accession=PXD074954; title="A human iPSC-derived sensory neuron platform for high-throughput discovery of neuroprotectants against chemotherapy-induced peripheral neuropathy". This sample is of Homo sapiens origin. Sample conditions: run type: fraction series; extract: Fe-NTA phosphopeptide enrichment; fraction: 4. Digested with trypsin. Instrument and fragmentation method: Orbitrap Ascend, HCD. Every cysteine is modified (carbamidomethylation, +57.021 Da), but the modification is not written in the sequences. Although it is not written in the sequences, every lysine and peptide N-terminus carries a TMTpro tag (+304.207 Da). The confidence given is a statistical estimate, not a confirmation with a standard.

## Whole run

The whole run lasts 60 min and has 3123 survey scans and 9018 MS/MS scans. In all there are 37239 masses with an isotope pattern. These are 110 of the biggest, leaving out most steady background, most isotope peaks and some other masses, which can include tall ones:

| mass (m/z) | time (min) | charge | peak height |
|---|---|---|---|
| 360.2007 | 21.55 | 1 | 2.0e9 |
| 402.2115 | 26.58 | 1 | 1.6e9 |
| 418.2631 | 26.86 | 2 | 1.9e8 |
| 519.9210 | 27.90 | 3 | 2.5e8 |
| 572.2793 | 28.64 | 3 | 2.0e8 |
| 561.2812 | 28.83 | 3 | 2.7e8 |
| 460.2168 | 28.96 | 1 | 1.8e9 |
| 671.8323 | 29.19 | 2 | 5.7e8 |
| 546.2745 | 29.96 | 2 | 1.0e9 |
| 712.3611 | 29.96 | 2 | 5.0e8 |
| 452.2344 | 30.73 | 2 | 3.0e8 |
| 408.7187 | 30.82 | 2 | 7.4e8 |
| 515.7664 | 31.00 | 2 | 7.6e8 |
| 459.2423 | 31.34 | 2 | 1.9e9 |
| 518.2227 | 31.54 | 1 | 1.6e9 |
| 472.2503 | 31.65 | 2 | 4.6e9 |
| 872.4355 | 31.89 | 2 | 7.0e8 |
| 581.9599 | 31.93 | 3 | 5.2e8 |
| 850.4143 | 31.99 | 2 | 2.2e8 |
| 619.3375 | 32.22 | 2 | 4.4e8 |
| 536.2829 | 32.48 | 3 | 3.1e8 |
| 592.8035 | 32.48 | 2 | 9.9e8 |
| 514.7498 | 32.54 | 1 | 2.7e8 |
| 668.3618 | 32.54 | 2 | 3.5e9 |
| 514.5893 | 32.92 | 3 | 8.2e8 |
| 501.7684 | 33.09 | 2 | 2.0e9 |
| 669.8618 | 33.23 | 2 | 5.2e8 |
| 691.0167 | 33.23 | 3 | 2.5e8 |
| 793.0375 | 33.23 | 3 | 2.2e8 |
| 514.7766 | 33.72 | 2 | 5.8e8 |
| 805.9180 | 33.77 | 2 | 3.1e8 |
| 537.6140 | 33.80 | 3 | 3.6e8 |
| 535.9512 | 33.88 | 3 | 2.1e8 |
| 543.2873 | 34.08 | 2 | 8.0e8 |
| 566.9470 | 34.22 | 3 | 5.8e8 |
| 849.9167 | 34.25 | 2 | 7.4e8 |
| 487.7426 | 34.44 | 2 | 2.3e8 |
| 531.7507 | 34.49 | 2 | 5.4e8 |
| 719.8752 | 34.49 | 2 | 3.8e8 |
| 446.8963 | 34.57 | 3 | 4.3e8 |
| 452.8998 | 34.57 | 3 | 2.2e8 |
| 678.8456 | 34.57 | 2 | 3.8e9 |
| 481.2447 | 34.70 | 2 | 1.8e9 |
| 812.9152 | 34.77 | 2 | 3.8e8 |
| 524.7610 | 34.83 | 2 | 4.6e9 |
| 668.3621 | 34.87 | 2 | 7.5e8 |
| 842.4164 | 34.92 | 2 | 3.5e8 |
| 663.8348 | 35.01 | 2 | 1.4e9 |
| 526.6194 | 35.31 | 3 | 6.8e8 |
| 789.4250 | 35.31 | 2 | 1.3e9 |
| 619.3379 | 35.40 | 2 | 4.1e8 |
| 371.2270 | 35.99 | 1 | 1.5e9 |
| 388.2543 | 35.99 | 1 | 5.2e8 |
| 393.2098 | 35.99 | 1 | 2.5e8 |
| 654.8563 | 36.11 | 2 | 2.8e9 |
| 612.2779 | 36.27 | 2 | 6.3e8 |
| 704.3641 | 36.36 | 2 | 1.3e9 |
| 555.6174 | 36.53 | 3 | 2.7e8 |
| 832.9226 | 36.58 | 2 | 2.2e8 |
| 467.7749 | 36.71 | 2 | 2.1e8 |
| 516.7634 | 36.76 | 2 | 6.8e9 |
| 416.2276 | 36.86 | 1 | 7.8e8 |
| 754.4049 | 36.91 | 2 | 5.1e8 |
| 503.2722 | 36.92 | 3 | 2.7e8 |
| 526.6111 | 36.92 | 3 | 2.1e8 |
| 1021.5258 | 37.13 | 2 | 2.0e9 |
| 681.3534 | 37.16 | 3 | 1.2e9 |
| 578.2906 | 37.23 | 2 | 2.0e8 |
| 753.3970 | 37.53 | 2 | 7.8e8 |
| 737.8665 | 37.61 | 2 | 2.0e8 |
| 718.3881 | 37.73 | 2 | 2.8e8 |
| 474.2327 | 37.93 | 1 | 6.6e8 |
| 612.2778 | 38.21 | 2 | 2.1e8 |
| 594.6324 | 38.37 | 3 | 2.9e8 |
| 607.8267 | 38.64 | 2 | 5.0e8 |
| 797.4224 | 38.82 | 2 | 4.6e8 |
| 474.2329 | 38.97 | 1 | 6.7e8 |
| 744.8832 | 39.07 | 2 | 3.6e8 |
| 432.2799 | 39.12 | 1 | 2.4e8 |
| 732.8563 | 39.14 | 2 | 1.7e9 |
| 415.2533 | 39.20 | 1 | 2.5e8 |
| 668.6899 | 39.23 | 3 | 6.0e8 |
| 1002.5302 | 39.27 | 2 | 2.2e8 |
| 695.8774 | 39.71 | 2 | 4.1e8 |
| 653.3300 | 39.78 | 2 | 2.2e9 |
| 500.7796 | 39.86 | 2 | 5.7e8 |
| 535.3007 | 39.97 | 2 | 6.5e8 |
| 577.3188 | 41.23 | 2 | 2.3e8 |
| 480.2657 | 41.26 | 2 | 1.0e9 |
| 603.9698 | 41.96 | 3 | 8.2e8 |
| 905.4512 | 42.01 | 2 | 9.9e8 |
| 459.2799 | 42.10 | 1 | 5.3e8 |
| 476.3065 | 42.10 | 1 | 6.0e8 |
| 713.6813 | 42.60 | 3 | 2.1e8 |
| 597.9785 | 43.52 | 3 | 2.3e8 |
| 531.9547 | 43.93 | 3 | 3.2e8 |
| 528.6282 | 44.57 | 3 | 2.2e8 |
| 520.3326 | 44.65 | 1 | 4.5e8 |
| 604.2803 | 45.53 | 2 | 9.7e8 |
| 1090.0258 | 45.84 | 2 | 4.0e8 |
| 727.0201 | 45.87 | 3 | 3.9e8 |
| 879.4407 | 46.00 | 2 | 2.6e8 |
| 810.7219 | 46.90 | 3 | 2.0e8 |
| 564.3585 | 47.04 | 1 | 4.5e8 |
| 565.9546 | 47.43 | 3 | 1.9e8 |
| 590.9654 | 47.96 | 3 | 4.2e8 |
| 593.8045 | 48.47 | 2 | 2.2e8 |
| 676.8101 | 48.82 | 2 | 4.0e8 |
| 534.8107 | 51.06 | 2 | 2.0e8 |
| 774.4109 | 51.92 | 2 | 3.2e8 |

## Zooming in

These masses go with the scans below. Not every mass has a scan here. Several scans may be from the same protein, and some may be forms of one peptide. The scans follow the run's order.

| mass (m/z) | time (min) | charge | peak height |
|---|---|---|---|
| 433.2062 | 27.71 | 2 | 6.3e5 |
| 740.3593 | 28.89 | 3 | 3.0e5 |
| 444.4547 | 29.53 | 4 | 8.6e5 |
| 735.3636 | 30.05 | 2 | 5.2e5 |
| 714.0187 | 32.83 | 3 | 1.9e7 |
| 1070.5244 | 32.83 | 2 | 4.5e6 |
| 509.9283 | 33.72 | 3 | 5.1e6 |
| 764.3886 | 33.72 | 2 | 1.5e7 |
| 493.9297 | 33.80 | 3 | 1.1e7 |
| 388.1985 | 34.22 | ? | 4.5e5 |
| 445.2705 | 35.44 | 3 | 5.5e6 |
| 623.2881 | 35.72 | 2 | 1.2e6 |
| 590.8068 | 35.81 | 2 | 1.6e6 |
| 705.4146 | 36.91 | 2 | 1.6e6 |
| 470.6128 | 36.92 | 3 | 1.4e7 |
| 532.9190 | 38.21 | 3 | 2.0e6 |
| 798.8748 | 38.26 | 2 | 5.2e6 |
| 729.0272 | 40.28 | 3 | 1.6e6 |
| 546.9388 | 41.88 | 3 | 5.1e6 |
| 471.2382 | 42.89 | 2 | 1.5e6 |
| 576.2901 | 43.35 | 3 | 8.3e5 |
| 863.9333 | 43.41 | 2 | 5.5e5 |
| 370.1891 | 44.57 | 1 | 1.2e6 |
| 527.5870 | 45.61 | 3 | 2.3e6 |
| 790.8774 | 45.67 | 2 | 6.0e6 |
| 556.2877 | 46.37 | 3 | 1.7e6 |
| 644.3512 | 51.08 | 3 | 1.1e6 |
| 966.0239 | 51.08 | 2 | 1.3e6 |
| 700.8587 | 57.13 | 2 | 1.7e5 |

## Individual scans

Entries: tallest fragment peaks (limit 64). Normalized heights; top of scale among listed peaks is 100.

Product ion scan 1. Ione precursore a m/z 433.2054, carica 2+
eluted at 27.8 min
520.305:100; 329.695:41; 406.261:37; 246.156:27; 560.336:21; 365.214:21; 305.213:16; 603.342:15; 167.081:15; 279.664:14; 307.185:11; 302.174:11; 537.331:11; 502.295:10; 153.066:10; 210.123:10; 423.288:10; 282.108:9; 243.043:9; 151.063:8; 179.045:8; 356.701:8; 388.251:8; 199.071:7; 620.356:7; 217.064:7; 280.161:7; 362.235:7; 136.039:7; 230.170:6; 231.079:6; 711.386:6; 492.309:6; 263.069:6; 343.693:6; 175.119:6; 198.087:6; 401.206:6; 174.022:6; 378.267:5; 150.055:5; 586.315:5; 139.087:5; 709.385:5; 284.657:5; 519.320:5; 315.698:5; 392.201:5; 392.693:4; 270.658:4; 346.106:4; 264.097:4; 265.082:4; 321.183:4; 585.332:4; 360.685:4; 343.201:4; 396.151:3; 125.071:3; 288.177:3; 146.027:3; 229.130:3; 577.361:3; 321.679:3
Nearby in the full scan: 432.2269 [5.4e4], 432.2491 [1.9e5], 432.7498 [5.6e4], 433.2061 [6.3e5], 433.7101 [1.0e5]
Peak annotations: no assignments
Sequence: unassigned

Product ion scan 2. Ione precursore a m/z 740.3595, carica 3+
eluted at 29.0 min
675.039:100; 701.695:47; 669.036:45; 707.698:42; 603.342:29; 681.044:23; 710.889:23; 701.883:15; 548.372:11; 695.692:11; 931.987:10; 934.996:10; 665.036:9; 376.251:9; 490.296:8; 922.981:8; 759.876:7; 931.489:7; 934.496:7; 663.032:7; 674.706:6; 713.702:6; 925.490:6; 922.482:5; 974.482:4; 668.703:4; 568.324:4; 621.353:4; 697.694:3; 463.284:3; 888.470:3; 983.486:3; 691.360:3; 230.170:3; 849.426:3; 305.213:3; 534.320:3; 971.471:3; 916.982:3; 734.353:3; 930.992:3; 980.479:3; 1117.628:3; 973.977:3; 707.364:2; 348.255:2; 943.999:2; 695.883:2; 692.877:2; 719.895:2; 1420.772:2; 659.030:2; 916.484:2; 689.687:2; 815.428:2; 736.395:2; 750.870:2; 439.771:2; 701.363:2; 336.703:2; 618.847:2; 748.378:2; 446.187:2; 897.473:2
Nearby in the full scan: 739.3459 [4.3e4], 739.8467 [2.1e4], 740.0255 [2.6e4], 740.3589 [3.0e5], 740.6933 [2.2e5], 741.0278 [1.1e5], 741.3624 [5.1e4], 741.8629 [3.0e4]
Peak annotations: 305.213 [tag ion], 348.255 [a1], 376.251 [b1], 439.771 [y5++], 463.284 [b2], 490.296 [y6++], 534.320 [b3], 548.372 [y2], 568.324 [y8-H3PO4++], 603.342 [b4-H3PO4], 618.847 [y9-H3PO4++], 707.698 [precursor-H3PO4+++], 710.889 [y11-H3PO4++], 734.353 [precursor-H2O+++], 750.870 [y11-H2O++], 759.876 [y11++], 888.470 [b7-H3PO4], 1420.772 [y11-H3PO4]
Sequence: ASAS[Phospho]PSTSS[Phospho]TSSRPK
Match probability: 55%
Could also be: ASAS[Phospho]PSTS[Phospho]STSSRPK [35%]

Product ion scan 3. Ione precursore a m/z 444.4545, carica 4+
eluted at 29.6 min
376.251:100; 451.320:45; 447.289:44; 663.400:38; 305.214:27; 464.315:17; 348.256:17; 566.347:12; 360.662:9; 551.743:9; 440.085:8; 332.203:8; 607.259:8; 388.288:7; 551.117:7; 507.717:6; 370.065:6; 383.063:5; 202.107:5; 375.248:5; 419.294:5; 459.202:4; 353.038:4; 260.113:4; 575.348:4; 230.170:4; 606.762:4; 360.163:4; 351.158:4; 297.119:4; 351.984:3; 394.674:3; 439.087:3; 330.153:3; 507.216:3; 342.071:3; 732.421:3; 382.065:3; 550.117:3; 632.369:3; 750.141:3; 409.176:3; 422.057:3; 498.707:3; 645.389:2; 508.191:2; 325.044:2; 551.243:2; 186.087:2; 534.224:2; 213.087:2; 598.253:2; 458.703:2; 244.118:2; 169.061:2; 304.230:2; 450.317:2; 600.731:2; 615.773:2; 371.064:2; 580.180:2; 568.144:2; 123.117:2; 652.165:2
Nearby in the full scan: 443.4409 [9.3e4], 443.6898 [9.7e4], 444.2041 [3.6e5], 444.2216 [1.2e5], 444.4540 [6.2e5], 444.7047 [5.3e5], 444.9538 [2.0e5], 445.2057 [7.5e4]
Peak annotations: no assignments
Sequence: unidentified

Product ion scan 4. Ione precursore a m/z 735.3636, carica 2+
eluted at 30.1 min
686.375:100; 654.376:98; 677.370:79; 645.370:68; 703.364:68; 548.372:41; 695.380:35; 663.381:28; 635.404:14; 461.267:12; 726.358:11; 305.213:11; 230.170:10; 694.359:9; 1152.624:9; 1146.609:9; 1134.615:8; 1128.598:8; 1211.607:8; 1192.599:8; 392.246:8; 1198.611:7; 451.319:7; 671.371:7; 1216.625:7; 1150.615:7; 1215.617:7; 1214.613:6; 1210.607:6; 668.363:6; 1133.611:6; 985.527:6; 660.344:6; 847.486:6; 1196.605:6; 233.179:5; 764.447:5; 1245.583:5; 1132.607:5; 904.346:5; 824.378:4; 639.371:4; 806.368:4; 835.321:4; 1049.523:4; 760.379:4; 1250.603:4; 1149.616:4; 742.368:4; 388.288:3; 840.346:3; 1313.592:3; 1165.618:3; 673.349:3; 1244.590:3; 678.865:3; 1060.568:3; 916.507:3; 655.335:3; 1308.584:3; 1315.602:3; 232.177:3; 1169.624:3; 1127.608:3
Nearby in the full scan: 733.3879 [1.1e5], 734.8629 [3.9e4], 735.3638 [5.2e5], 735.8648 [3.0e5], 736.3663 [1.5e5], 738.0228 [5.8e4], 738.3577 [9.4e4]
Peak annotations: 305.213 [tag ion], 392.246 [b1], 451.319 [y1], 461.267 [b2-H3PO4], 548.372 [y2], 635.404 [y3], 686.375 [precursor-H3PO4++], 703.364 [precursor-CH4SO++], 726.358 [precursor-H2O++], 764.447 [y4], 824.378 [b5-H3PO4], 835.321 [b4], 847.486 [y5-CH4SO], 904.346 [b5-H2O]
Sequence: SS[Phospho]M[Oxidation]ESPK
Match probability: 98%
Could also be: n/a

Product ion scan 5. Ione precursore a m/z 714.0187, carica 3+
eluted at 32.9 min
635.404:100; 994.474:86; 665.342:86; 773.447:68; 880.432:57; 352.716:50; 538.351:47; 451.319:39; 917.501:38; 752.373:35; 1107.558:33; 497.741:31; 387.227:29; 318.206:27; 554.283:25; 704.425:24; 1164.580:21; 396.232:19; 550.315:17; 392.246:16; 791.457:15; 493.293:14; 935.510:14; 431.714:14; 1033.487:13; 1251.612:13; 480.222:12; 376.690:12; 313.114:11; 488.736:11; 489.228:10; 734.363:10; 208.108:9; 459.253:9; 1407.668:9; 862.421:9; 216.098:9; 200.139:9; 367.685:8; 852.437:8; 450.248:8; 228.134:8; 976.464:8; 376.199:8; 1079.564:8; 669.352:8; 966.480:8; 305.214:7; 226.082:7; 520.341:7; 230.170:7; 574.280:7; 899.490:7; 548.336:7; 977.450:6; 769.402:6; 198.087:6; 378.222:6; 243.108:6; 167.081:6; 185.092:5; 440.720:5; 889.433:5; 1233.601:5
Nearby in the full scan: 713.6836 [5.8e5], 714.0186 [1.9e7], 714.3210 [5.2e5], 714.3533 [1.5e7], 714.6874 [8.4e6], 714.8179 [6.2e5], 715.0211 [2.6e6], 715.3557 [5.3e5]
Peak annotations: 167.081 [int PS-H2O], 185.092 [int PS], 198.087 [int SQ-H2O], 200.139 [int NL-CO], 216.098 [int SQ], 228.134 [int NL], 243.108 [int QN], 305.214 [tag ion], 318.206 [y3++], 352.716 [y4-H3PO4++], 392.246 [b1], 396.232 [y5-H3PO4++], 451.319 [y1], 480.222 [y6-NH3++], 488.736 [y6++], 493.293 [b2], 520.341 [y2-H2O], 538.351 [y2], 550.315 [b3], 635.404 [y3], 665.342 [b4], 704.425 [y4-H3PO4], 734.363 [b5-H2O], 752.373 [b5], 791.457 [y5-H3PO4], 852.437 [a6], 862.421 [b6-H2O], 880.432 [b6], 889.433 [y5], 935.510 [y7-H3PO4], 966.480 [a7], 976.464 [y6], 977.450 [b7-NH3], 994.474 [b7], 1033.487 [y7], 1079.564 [a8], 1107.558 [b8], 1164.580 [b9], 1233.601 [b10-H2O], 1251.612 [b10], 1407.668 [b12-H3PO4]
Sequence: STGDSQNLGSSS[Phospho]PSK
Match probability: 98%
Could also be: n/a

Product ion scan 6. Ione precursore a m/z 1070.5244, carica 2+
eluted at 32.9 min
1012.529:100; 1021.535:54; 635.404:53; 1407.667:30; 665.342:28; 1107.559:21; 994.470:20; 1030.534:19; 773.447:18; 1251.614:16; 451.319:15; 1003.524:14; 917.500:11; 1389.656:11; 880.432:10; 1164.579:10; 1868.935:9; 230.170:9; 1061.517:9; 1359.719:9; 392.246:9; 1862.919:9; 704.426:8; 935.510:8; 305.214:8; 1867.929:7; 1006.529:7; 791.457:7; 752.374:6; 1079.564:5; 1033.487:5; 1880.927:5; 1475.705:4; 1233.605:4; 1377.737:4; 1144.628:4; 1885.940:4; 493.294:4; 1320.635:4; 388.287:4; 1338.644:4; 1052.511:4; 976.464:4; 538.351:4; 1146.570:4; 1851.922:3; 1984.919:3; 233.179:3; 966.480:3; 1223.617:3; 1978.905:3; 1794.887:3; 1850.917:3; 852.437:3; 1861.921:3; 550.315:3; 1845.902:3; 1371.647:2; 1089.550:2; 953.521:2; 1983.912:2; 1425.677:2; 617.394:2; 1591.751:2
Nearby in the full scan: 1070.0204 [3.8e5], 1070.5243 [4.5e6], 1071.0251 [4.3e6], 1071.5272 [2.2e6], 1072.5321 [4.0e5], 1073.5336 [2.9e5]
The same neutral mass as scan 5, at another charge and at about the same time. The peaks in common include scan 5's b8, b9, b10, y1, y2, y3, y6 and y7.
Peak annotations: 305.214 [tag ion], 392.246 [b1], 451.319 [y1], 493.294 [b2], 538.351 [y2], 550.315 [b3], 617.394 [y3-H2O], 635.404 [y3], 665.342 [b4], 704.426 [y4-H3PO4], 752.374 [b5], 791.457 [y5-H3PO4], 852.437 [a6], 880.432 [b6], 935.510 [y7-H3PO4], 966.480 [a7], 976.464 [y6], 994.470 [b7], 1021.535 [precursor-H3PO4++], 1033.487 [y7], 1061.517 [precursor-H2O++], 1079.564 [a8], 1089.550 [b8-H2O], 1107.559 [b8], 1146.570 [y8], 1164.579 [b9], 1223.617 [a10], 1233.605 [b10-H2O], 1251.614 [b10], 1320.635 [b11-H2O], 1338.644 [b11], 1371.647 [y10-NH3], 1377.737 [y11-H3PO4], 1407.667 [b12-H3PO4], 1475.705 [y11], 1591.751 [b14-H3PO4]
Sequence: STGDSQNLGSSS[Phospho]PSK
Match probability: 99%
Could also be: n/a

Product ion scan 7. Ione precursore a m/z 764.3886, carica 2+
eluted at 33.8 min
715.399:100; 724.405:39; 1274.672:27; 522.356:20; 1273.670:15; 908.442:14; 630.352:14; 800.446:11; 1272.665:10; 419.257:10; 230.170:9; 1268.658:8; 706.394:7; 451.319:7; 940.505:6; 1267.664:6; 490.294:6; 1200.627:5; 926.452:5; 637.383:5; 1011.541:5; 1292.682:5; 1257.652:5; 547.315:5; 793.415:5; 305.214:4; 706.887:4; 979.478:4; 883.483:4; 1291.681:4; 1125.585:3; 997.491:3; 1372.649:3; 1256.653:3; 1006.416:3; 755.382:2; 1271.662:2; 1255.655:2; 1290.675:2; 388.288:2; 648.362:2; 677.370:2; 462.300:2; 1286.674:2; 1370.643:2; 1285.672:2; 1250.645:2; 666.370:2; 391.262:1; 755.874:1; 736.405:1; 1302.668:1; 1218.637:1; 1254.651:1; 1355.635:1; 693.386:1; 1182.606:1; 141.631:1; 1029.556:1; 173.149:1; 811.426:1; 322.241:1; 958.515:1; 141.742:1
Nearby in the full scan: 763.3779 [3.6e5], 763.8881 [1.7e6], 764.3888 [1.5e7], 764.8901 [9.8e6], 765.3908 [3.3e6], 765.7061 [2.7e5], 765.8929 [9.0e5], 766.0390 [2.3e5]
Peak annotations: 305.214 [tag ion], 391.262 [a1], 419.257 [b1], 451.319 [y1], 462.300 [a2], 490.294 [b2], 522.356 [y2], 547.315 [b3], 630.352 [b4-H3PO4], 637.383 [y3], 715.399 [precursor-H3PO4++], 755.382 [precursor-H2O++], 755.874 [precursor-NH3++], 793.415 [b5-H3PO4], 800.446 [y4], 883.483 [y5-H3PO4], 908.442 [b6-H3PO4], 940.505 [y6-H3PO4], 979.478 [b7-H3PO4], 1006.416 [b6], 1011.541 [y7-H3PO4]
Sequence: NAGT[Phospho]YDAK
Match probability: 99%
Could also be: n/a

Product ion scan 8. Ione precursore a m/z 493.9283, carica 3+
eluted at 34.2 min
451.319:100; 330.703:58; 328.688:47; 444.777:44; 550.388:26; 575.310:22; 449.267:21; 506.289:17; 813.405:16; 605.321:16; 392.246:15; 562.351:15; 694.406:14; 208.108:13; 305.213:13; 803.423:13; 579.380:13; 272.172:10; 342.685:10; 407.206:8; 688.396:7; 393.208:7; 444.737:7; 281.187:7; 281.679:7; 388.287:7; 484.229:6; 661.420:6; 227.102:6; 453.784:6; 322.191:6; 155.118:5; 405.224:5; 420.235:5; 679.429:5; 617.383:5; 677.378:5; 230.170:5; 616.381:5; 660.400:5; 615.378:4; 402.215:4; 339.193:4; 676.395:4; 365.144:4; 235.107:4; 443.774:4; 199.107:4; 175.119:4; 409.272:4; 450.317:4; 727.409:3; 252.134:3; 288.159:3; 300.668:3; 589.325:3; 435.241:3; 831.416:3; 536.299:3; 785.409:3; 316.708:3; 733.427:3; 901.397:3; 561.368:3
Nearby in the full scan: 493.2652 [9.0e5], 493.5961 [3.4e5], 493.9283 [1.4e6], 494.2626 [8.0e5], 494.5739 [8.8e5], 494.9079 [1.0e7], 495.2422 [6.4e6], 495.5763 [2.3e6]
Peak annotations: 281.679 [y2-NH3++], 305.213 [tag ion], 339.193 [y3-NH3++], 392.246 [b1], 451.319 [y1], 506.289 [b2], 561.368 [y2-H2O], 562.351 [y2-NH3], 575.310 [b3-H3PO4], 579.380 [y2], 676.395 [y3-H2O], 677.378 [y3-NH3], 688.396 [b4-H3PO4], 694.406 [y3], 803.423 [b5-H3PO4], 901.397 [b5]
Sequence: SNS[Phospho]LDQK
Match probability: 99%
Could also be: n/a

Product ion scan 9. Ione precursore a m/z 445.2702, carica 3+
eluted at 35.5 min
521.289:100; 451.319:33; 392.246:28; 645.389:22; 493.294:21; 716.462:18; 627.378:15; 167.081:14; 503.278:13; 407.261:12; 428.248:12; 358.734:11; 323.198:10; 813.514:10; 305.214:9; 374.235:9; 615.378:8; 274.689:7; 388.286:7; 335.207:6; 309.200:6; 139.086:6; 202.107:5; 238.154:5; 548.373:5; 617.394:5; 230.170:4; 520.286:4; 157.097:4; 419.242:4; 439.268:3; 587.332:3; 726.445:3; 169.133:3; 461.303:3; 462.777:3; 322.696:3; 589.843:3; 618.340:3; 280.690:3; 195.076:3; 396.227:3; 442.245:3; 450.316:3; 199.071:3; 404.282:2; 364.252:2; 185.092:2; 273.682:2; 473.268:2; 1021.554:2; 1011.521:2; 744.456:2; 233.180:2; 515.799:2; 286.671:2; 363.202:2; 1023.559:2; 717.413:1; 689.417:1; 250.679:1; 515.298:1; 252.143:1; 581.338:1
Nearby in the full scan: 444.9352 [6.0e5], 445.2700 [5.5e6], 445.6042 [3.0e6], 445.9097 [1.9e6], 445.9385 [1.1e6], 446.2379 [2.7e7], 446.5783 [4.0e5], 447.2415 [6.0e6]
Peak annotations: 139.086 [int S[Dehydrated]P-CO], 167.081 [int S[Dehydrated]P], 274.689 [y2++], 305.214 [tag ion], 309.200 [y3++], 358.734 [y4++], 363.202 [int PVS[Dehydrated]P], 364.252 [a1], 392.246 [b1], 407.261 [y5++], 439.268 [precursor-H2O+++], 451.319 [y1], 462.777 [y6-H2O++], 493.294 [a2], 503.278 [b2-H2O], 521.289 [b2], 548.373 [y2], 617.394 [y3], 618.340 [b3], 689.417 [a4], 716.462 [y4], 717.413 [b4], 813.514 [y5]
Sequence: SEPVS[Dehydrated]PK
Match probability: 90%
Could also be: n/a

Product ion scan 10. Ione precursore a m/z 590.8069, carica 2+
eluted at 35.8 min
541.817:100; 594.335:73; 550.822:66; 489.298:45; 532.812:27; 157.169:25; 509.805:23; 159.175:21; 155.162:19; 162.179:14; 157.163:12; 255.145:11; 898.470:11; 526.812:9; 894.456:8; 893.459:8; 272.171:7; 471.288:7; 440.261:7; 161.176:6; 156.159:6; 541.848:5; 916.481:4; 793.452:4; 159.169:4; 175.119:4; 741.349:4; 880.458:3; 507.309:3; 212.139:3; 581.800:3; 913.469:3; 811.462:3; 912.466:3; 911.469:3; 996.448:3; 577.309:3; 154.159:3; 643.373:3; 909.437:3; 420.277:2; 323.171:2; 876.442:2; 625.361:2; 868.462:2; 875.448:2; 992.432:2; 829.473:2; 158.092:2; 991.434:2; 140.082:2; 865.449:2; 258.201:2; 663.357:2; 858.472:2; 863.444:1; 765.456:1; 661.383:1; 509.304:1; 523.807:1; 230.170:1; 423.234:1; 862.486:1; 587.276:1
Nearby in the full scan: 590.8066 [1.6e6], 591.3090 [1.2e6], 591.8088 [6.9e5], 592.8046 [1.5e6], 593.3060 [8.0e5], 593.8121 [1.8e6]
Peak annotations: 158.092 [y1-NH3], 175.119 [y1], 255.145 [y2-NH3], 272.171 [y2], 423.234 [y4-NH3], 440.261 [y4], 541.817 [precursor-H3PO4++], 581.800 [precursor-H2O++], 643.373 [b4-H3PO4], 741.349 [b4], 811.462 [b6-H3PO4], 909.437 [b6]
Sequence: S[Phospho]TAPPAPR
Match probability: 25%
Could also be: ST[Phospho]APPAPR [5%]; other [70%]

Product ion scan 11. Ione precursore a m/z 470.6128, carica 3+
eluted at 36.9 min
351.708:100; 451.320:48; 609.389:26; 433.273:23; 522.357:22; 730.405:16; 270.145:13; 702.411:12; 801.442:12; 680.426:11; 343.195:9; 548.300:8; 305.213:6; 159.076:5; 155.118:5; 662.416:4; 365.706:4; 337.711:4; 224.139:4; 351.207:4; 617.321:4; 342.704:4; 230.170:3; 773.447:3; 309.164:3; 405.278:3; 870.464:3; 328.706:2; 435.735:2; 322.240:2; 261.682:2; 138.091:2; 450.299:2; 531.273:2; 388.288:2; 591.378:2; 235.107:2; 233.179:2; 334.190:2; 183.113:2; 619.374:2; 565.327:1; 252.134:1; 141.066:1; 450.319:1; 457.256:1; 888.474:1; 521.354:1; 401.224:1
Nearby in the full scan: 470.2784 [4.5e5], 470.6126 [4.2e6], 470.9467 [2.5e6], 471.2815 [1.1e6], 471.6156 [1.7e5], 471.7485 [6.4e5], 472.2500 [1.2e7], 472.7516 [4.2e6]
Peak annotations: 141.066 [int AS-H2O], 155.118 [int S[Dehydrated]L-CO], 159.076 [int AS], 183.113 [int S[Dehydrated]L], 261.682 [y2++], 305.213 [tag ion], 343.195 [int LASA], 405.278 [a1], 433.273 [b1], 451.320 [y1], 522.357 [y2], 531.273 [b2-NH3], 548.300 [b2], 591.378 [y3-H2O], 609.389 [y3], 617.321 [b3], 662.416 [y4-H2O], 680.426 [y4], 702.411 [a4], 730.405 [b4], 773.447 [a5], 801.442 [b5], 870.464 [b6-H2O], 888.474 [b6]
Sequence: QDS[Dehydrated]LASAK
Match probability: 90%
Could also be: n/a

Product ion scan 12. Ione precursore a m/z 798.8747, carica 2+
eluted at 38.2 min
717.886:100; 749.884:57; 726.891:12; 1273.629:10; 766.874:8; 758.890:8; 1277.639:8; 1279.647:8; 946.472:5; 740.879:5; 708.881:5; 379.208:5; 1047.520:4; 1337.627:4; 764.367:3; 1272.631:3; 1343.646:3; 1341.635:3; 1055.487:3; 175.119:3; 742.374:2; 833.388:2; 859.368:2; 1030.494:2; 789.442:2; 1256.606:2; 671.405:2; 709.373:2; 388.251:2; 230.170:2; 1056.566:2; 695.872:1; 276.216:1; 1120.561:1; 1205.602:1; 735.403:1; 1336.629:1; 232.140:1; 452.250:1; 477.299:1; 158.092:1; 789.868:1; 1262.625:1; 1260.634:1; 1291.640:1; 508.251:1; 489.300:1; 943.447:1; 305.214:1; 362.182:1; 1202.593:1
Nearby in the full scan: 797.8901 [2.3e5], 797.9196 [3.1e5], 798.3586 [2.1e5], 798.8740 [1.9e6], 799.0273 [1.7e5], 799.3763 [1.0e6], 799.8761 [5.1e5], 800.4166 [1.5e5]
Peak annotations: 158.092 [y1-NH3], 175.119 [y1], 232.140 [y2], 305.214 [tag ion], 362.182 [y3-NH3], 379.208 [y3], 452.250 [b1], 489.300 [b2-CH4SO], 508.251 [y4], 735.403 [b4-H3PO4], 749.884 [precursor-H3PO4++], 764.367 [y6], 766.874 [precursor-CH4SO++], 789.868 [precursor-H2O++], 946.472 [y8-H3PO4], 1047.520 [y9-H3PO4], 1120.561 [b7-H3PO4]
Sequence: M[Oxidation]TIS[Phospho]QQEFGR
Match probability: 95%
Could also be: M[Oxidation]T[Phospho]ISQQEFGR [5%]

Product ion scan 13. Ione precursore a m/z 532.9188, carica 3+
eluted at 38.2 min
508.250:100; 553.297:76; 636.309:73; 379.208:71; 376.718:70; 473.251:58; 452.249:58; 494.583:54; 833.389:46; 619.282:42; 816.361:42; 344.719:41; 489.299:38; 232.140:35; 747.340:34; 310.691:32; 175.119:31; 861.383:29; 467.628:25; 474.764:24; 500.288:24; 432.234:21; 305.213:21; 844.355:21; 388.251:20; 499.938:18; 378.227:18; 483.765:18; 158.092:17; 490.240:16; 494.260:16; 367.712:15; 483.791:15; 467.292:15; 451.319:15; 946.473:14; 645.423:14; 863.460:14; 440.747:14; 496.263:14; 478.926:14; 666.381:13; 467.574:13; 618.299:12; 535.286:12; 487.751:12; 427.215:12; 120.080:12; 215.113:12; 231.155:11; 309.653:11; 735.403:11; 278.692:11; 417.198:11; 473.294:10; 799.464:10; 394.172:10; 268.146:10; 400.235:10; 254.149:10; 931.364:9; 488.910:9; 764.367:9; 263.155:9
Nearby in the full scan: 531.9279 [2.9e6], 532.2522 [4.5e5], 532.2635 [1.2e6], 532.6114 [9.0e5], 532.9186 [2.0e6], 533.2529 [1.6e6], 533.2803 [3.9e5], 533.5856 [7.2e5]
The same neutral mass as scan 12, in a different charge state and at about the same time. Shared peaks include that scan's b1, y1, y2, y3, y4 and y6.
Peak annotations: 120.080 [imm. F], 158.092 [y1-NH3], 175.119 [y1], 215.113 [y2-NH3], 232.140 [y2], 305.213 [tag ion], 309.653 [y5-H2O++], 379.208 [y3], 417.198 [y7-H3PO4++], 452.249 [b1], 489.299 [b2-CH4SO], 490.240 [y4-H2O], 508.250 [y4], 535.286 [b2-H2O], 553.297 [b2], 618.299 [y5-H2O], 619.282 [y5-NH3], 636.309 [y5], 666.381 [b3], 735.403 [b4-H3PO4], 747.340 [y6-NH3], 764.367 [y6], 863.460 [b5-H3PO4], 931.364 [y7], 946.473 [y8-H3PO4]
Sequence: M[Oxidation]TIS[Phospho]QQEFGR
Match probability: 99%
Could also be: n/a

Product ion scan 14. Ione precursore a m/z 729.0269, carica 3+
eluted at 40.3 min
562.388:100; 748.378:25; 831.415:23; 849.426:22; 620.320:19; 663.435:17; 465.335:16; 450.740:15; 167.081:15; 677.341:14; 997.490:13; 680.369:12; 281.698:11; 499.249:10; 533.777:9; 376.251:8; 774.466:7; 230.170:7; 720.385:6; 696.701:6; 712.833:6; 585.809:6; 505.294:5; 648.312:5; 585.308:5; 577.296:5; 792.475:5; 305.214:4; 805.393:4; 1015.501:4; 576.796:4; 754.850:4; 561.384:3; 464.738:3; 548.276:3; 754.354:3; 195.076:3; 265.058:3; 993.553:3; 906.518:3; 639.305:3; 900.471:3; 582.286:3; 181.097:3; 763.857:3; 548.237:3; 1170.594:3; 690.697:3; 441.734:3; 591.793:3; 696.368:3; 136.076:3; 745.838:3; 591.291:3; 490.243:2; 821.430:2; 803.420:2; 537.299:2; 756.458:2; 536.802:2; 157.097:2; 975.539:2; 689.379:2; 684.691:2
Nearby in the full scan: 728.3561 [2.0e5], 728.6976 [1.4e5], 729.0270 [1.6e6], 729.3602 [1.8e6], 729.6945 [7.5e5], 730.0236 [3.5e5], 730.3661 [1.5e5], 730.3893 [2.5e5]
Peak annotations: 305.214 [tag ion], 620.320 [b3], 677.341 [b4], 803.420 [a6], 831.415 [b6], 1170.594 [b9]
Sequence: GEEGPGPELHSGCLDGLR picked at isotope +1
Match probability: 45%
Could also be: other [55%]

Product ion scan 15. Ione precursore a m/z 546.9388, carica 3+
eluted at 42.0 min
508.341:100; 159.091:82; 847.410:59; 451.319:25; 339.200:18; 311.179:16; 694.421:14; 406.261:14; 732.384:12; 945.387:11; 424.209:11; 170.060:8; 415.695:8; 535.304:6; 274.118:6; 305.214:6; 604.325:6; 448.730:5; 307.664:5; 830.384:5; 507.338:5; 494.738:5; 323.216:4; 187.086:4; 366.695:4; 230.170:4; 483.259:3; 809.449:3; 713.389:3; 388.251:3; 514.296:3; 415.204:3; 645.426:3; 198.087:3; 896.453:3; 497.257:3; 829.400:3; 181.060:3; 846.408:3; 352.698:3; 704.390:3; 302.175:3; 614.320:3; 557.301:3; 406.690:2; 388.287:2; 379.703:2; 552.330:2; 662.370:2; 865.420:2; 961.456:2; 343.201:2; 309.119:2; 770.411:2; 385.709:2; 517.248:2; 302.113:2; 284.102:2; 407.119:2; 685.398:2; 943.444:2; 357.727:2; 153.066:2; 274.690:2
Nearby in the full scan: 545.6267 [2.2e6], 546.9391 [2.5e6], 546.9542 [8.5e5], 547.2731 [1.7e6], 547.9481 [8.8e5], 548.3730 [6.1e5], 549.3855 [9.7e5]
Peak annotations: 159.091 [imm. W], 274.118 [int DW-CO], 302.113 [int DW], 305.214 [tag ion], 339.200 [y3-NH3++], 451.319 [y1], 508.341 [y2], 694.421 [y3], 732.384 [b4-H3PO4], 809.449 [y4], 847.410 [b5-H3PO4], 945.387 [b5]
Sequence: QT[Phospho]ESDWGK
Match probability: 55%
Could also be: QTES[Phospho]DWGK [15%]; other [30%]

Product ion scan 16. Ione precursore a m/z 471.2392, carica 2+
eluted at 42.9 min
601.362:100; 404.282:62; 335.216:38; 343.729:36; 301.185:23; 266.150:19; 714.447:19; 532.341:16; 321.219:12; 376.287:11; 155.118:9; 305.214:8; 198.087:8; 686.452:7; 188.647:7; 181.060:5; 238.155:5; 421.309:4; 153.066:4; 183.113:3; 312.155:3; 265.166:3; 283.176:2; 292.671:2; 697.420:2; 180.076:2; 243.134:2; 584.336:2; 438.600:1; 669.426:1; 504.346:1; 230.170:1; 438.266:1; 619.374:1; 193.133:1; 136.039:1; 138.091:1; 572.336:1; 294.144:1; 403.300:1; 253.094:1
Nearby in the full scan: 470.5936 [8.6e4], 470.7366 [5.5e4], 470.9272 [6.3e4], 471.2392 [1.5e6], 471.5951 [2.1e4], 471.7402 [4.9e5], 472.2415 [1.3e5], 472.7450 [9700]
Peak annotations: no assignments
Sequence: unknown

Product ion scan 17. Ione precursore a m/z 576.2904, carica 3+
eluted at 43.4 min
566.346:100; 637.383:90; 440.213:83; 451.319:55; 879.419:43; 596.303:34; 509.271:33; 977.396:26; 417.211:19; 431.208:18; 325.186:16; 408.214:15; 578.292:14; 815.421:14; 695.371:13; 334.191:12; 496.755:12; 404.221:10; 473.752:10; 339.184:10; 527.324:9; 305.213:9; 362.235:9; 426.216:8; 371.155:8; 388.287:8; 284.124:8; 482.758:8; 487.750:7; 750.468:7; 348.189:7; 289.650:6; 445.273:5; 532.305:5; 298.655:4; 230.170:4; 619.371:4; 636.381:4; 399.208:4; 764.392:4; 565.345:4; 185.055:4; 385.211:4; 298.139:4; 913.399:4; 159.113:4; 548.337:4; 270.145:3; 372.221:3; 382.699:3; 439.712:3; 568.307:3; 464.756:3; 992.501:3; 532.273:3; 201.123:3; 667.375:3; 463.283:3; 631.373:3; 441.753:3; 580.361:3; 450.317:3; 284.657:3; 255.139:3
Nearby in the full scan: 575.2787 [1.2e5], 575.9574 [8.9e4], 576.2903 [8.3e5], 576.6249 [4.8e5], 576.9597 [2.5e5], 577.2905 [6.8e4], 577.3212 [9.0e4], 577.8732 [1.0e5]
Peak annotations: 305.213 [tag ion], 362.235 [b1], 445.273 [b2-CH4SO], 451.319 [y1], 509.271 [b2], 532.305 [b3-CH4SO], 548.337 [y2-H2O], 566.346 [y2], 568.307 [a3], 578.292 [b3-H2O], 596.303 [b3], 619.371 [y3-H2O], 631.373 [b4-CH4SO], 637.383 [y3], 667.375 [a4], 695.371 [b4], 750.468 [y4], 764.392 [b5-H3PO4], 879.419 [b6-H3PO4], 913.399 [b6-CH4SO], 977.396 [b6], 992.501 [b7-H3PO4]
Sequence: GM[Oxidation]SVS[Phospho]DLADK
Match probability: 99%
Could also be: n/a

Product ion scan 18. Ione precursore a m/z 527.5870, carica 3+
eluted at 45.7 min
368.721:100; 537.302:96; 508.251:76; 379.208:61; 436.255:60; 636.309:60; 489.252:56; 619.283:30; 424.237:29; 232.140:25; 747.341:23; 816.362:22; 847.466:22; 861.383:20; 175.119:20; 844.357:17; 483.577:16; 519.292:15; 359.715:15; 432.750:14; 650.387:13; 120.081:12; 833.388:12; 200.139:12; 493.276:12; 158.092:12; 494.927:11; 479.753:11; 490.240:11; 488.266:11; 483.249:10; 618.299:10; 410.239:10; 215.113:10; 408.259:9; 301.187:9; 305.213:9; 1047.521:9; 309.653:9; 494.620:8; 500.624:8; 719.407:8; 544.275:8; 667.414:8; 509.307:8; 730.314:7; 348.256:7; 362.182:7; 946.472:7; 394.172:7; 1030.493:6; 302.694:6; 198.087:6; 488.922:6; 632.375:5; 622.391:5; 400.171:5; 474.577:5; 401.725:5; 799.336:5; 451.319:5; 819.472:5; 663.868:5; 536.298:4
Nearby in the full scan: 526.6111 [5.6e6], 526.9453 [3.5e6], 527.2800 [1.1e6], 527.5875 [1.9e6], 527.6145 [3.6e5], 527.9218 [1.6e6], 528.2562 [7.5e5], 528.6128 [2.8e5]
Compared with scan 13, this peptide measures about 16.00 Da lighter. Shared peaks include scan 13's y1, y2, y3, y4 and y5. Moved by the same mass: scan 13's b1 to 436.255, b2 to 537.302, b3 to 650.387.
Peak annotations: 120.081 [imm. F], 158.092 [y1-NH3], 175.119 [y1], 215.113 [y2-NH3], 232.140 [y2], 305.213 [tag ion], 309.653 [y5-H2O++], 362.182 [y3-NH3], 379.208 [y3], 408.259 [a1], 436.255 [b1], 490.240 [y4-H2O], 494.927 [precursor-H3PO4+++], 508.251 [y4], 509.307 [a2], 519.292 [b2-H2O], 537.302 [b2], 618.299 [y5-H2O], 619.283 [y5-NH3], 622.391 [a3], 632.375 [b3-H2O], 636.309 [y5], 650.387 [b3], 719.407 [b4-H3PO4], 747.341 [y6-NH3], 833.388 [y7-H3PO4], 847.466 [b5-H3PO4], 946.472 [y8-H3PO4], 1047.521 [y9-H3PO4]
Sequence: MTIS[Phospho]QQEFGR
Match probability: 99%
Could also be: n/a

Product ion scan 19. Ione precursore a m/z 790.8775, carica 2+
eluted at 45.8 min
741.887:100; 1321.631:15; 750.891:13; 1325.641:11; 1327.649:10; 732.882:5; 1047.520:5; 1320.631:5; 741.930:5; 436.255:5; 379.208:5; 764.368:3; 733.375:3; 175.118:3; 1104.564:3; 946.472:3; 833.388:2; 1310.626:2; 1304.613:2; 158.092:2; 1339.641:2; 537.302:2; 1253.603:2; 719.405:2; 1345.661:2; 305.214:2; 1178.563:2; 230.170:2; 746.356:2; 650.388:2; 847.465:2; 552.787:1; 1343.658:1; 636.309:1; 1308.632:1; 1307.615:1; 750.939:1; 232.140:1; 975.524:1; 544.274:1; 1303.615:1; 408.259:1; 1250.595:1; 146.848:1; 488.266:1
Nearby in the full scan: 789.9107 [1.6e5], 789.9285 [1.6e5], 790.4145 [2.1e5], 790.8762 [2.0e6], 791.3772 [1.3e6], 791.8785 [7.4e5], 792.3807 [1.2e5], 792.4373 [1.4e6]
The same neutral mass as scan 18, in a different charge state and at about the same time. The peaks in common include scan 18's b1, b2, b3, y1, y2, y3 and y5.
Peak annotations: 158.092 [y1-NH3], 175.118 [y1], 232.140 [y2], 305.214 [tag ion], 379.208 [y3], 408.259 [a1], 436.255 [b1], 537.302 [b2], 636.309 [y5], 650.388 [b3], 719.405 [b4-H3PO4], 741.887 [precursor-H3PO4++], 746.356 [y6-H2O], 764.368 [y6], 833.388 [y7-H3PO4], 847.465 [b5-H3PO4], 946.472 [y8-H3PO4], 975.524 [b6-H3PO4], 1047.520 [y9-H3PO4], 1104.564 [b7-H3PO4]
Sequence: MTIS[Phospho]QQEFGR
Match probability: 99%
Could also be: n/a

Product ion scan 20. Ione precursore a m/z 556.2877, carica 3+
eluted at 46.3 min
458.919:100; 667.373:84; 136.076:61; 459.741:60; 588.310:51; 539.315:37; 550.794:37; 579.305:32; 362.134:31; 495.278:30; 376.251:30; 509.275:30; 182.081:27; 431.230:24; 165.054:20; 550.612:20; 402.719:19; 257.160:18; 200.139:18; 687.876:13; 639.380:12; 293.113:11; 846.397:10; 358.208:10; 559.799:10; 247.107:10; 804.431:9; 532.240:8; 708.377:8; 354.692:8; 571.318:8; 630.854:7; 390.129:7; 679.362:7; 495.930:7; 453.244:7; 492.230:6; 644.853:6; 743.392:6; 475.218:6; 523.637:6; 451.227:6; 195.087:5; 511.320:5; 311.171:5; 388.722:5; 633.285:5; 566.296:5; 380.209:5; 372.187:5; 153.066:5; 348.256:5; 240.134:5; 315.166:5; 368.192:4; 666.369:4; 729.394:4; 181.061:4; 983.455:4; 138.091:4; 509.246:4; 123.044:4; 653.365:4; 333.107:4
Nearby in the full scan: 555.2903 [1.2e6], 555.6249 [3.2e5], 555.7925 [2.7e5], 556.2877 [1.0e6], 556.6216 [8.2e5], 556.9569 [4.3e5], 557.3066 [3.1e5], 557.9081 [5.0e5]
Peak annotations: 136.076 [imm. Y], 182.081 [y1], 195.087 [int HG], 240.134 [int GLS[Dehydrated]], 293.113 [y2-NH3], 311.171 [int LS[Dehydrated]Q], 315.166 [int GGVT], 348.256 [a1], 362.134 [y3-NH3], 368.192 [int GLS[Dehydrated]Q], 376.251 [b1], 402.719 [b4++], 431.230 [b5++], 451.227 [b6-NH3++], 459.741 [b6++], 475.218 [y4-NH3], 492.230 [y10-NH3++], 509.275 [b7++], 511.320 [a2], 532.240 [y5-NH3], 539.315 [b2], 550.612 [precursor-NH3+++], 550.794 [b8-H2O++], 559.799 [b8++], 579.305 [b9-H2O++], 588.310 [b9++], 633.285 [y6-NH3], 639.380 [a3], 644.853 [b10++], 667.373 [b3], 679.362 [b11++], 743.392 [b12++], 804.431 [b4], 846.397 [y9-NH3], 983.455 [y10-NH3]
Sequence: AYQHGGVTGLS[Dehydrated]QY
Match probability: 90%
Could also be: n/a

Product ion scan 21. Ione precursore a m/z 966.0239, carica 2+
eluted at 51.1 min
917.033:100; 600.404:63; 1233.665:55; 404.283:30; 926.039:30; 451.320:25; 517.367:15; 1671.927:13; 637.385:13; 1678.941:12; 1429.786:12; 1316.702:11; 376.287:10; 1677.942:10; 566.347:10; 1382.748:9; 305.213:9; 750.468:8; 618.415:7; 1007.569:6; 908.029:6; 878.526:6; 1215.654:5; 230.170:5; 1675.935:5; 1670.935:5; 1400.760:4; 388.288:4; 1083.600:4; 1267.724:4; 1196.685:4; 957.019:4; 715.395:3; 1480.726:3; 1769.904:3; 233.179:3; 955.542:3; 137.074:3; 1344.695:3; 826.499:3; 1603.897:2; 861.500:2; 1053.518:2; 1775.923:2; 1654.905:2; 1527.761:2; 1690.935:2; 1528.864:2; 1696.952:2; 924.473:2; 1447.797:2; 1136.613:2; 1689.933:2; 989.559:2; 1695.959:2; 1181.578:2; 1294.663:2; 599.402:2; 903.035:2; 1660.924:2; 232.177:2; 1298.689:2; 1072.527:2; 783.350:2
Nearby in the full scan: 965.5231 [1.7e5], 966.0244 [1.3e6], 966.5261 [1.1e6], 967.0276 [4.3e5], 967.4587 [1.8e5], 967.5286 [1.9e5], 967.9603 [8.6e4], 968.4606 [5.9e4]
Peak annotations: 305.213 [tag ion], 376.287 [a1], 404.283 [b1], 451.320 [y1], 517.367 [b2], 566.347 [y2], 600.404 [b3-H3PO4], 637.385 [y3], 715.395 [y10-H3PO4++], 750.468 [y4], 826.499 [b5-H3PO4], 861.500 [y5-NH3], 878.526 [y5], 917.033 [precursor-H3PO4++], 924.473 [b5], 955.542 [b6-H3PO4], 957.019 [precursor-H2O++], 989.559 [y6-H2O], 1007.569 [y6], 1053.518 [b6], 1083.600 [b7-H3PO4], 1136.613 [y7], 1181.578 [b7], 1196.685 [b8-H3PO4], 1215.654 [y8-H2O], 1233.665 [y8], 1267.724 [b9-H3PO4], 1294.663 [b8], 1316.702 [y9-H3PO4], 1382.748 [b10-H3PO4], 1429.786 [y10-H3PO4], 1480.726 [b10], 1527.761 [y10]
Sequence: VLT[Phospho]PEEQLADK
Match probability: 99%
Could also be: n/a

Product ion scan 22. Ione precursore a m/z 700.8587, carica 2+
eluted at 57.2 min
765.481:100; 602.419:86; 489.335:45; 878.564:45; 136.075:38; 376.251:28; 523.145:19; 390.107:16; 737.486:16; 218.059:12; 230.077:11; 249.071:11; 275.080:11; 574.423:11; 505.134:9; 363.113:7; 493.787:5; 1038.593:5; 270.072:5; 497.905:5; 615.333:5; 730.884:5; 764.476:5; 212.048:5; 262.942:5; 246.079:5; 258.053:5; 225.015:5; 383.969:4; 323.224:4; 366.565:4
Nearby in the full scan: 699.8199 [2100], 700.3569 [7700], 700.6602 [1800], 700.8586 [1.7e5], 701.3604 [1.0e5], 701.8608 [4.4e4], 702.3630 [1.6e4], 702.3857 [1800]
Peak annotations: 136.075 [imm. Y], 218.059 [int CG], 230.077 [int GGD], 249.071 [y2], 275.080 [int CGG], 363.113 [y4], 376.251 [b1], 390.107 [int CGGD], 489.335 [b2], 505.134 [y5-H2O], 523.145 [y5], 574.423 [a3], 602.419 [b3], 737.486 [a4], 765.481 [b4], 878.564 [b5], 1038.593 [b6]
Sequence: ALLYLCGGDD
Match probability: 85%
Could also be: other [15%]

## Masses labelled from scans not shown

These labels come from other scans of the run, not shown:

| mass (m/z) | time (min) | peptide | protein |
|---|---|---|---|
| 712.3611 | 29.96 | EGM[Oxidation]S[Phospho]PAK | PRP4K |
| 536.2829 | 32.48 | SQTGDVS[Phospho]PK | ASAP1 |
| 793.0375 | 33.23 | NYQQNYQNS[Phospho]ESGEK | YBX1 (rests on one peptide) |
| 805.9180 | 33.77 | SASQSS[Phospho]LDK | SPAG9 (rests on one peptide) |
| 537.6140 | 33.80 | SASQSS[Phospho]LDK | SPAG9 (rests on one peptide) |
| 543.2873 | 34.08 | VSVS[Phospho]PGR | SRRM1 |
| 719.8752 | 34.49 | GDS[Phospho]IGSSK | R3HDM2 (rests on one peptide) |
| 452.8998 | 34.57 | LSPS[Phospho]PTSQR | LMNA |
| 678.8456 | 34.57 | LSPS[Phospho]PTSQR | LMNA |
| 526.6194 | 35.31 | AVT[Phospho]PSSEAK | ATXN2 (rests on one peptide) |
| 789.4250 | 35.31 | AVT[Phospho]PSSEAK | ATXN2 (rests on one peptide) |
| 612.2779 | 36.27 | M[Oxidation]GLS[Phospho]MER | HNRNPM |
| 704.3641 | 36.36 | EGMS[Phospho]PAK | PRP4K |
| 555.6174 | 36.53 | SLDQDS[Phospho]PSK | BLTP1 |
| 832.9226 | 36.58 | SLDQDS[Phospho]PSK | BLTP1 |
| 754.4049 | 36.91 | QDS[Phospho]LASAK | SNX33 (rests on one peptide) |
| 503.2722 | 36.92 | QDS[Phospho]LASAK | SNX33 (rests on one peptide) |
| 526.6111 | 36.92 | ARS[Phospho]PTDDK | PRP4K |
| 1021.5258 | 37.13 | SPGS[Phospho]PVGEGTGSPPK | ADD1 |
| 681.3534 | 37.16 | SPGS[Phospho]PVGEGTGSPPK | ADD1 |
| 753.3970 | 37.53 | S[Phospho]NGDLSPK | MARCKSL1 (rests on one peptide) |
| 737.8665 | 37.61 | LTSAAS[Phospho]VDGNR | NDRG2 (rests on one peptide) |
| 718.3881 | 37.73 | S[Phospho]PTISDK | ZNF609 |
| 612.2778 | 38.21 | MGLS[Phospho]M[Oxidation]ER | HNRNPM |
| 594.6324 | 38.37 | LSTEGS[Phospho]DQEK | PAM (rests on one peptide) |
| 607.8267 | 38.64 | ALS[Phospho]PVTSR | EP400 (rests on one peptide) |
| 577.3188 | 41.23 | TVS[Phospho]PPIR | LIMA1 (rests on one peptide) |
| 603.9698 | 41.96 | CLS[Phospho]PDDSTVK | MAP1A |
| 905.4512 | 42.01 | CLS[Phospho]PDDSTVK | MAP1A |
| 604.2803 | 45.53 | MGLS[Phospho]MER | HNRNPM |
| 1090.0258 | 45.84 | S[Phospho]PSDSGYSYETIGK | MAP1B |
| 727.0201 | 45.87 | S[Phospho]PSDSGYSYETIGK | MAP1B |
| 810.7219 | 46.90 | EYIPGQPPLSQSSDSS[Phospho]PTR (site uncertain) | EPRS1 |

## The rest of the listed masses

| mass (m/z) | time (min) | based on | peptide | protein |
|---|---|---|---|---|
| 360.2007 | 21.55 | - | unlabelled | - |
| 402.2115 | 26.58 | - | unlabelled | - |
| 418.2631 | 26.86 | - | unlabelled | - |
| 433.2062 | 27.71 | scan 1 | unlabelled | - |
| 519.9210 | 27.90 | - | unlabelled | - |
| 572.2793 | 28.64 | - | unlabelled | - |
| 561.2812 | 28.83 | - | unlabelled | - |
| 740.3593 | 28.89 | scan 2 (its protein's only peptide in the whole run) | ASAS[Phospho]PSTSS[Phospho]TSSRPK (site uncertain) | PHACTR2 (rests on one peptide) |
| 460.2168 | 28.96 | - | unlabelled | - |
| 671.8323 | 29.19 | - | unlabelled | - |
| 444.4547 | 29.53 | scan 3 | unlabelled | - |
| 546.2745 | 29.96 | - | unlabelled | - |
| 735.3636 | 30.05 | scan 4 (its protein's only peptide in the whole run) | SS[Phospho]M[Oxidation]ESPK | HIVEP3 (rests on one peptide) |
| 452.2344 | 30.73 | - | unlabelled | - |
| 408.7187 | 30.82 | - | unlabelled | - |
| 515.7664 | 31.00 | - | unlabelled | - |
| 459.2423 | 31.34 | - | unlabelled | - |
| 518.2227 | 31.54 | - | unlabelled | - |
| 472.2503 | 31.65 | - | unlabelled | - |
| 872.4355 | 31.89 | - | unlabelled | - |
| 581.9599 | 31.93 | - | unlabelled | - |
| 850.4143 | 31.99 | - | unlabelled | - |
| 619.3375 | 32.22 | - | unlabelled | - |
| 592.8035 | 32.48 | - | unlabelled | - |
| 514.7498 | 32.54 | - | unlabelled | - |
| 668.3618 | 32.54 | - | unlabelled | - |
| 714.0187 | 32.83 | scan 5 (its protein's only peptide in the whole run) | STGDSQNLGSSS[Phospho]PSK | GAS7 (rests on one peptide) |
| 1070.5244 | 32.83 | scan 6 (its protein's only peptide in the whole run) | STGDSQNLGSSS[Phospho]PSK | GAS7 (rests on one peptide) |
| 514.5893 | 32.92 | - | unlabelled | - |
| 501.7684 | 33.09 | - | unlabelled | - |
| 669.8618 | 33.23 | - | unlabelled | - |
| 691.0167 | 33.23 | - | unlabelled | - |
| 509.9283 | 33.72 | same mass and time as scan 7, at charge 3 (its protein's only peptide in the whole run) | NAGT[Phospho]YDAK | TPPP3 (rests on one peptide) |
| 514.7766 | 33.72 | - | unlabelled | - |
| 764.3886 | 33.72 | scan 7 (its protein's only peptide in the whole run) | NAGT[Phospho]YDAK | TPPP3 (rests on one peptide) |
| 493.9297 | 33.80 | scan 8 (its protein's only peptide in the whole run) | SNS[Phospho]LDQK | KIF1B (rests on one peptide) |
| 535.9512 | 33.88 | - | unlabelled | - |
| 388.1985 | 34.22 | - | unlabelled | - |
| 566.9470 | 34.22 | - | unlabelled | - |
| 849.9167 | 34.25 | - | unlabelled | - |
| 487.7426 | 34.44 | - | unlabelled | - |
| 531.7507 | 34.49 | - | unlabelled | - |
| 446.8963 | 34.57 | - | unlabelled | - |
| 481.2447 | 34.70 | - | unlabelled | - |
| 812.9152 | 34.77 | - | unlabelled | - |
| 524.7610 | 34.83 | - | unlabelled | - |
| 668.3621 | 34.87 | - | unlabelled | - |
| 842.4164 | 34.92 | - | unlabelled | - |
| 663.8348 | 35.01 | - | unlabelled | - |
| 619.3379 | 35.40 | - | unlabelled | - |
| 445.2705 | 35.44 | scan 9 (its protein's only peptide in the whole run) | SEPVS[Dehydrated]PK | CHD9 (rests on one peptide) |
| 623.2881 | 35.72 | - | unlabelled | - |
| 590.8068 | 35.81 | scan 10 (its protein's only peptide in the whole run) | S[Phospho]TAPPAPR (only a guess) | ZCWPW1, if the peptide is right (rests on one peptide) |
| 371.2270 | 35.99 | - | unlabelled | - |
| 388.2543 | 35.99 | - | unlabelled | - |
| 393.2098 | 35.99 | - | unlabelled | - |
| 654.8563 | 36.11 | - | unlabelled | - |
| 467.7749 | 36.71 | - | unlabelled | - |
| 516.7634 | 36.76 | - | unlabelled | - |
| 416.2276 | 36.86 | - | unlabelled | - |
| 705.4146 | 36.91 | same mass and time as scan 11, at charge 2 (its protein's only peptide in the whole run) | QDS[Dehydrated]LASAK | SNX33 (rests on one peptide) |
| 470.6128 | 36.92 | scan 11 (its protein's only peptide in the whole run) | QDS[Dehydrated]LASAK | SNX33 (rests on one peptide) |
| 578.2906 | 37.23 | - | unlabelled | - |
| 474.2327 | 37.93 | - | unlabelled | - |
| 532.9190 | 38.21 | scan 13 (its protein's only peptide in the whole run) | M[Oxidation]TIS[Phospho]QQEFGR | PSMD4 (rests on one peptide) |
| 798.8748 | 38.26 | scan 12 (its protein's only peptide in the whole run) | M[Oxidation]TIS[Phospho]QQEFGR (site uncertain) | PSMD4 (rests on one peptide) |
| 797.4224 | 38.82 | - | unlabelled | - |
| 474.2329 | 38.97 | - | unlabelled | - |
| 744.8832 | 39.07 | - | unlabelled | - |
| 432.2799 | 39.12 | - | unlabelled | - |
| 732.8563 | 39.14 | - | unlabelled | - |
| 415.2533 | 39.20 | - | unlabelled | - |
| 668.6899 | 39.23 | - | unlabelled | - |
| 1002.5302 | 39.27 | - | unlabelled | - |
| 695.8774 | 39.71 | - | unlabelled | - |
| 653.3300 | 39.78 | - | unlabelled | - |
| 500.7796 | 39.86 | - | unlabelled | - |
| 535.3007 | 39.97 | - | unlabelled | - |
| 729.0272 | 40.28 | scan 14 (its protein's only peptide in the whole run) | GEEGPGPELHSGCLDGLR picked at isotope +1 (only a guess) | C6orf136 (or a close relative), if the peptide is right (rests on one peptide) |
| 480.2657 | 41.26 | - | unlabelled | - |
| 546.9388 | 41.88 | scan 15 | QT[Phospho]ESDWGK (uncertain) | CDK12, if the peptide is right |
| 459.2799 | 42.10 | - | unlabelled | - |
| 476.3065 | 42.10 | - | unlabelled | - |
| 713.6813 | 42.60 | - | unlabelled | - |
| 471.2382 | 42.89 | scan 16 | unlabelled | - |
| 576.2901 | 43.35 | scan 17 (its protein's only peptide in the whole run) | GM[Oxidation]SVS[Phospho]DLADK | IMMT (rests on one peptide) |
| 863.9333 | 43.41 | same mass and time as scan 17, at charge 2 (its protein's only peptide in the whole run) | GM[Oxidation]SVS[Phospho]DLADK | IMMT (rests on one peptide) |
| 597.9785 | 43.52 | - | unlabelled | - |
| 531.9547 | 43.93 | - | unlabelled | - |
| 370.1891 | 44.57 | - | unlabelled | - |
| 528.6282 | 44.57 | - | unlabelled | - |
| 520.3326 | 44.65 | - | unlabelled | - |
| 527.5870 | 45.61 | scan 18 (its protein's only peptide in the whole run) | MTIS[Phospho]QQEFGR | PSMD4 (rests on one peptide) |
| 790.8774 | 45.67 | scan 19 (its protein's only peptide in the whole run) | MTIS[Phospho]QQEFGR | PSMD4 (rests on one peptide) |
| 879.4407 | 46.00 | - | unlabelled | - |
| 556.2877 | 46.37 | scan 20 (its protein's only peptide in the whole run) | AYQHGGVTGLS[Dehydrated]QY | UPF1 (rests on one peptide) |
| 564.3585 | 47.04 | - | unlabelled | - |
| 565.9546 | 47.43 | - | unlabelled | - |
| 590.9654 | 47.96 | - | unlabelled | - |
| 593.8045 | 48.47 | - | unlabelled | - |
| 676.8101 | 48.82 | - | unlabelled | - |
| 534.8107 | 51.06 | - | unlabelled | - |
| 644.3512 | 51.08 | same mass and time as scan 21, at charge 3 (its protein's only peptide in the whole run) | VLT[Phospho]PEEQLADK | EIF3J (rests on one peptide) |
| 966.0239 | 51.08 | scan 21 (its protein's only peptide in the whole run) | VLT[Phospho]PEEQLADK | EIF3J (rests on one peptide) |
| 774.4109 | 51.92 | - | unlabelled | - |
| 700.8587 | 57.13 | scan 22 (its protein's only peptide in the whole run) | ALLYLCGGDD | ANXA2 (or a close relative) (rests on one peptide) |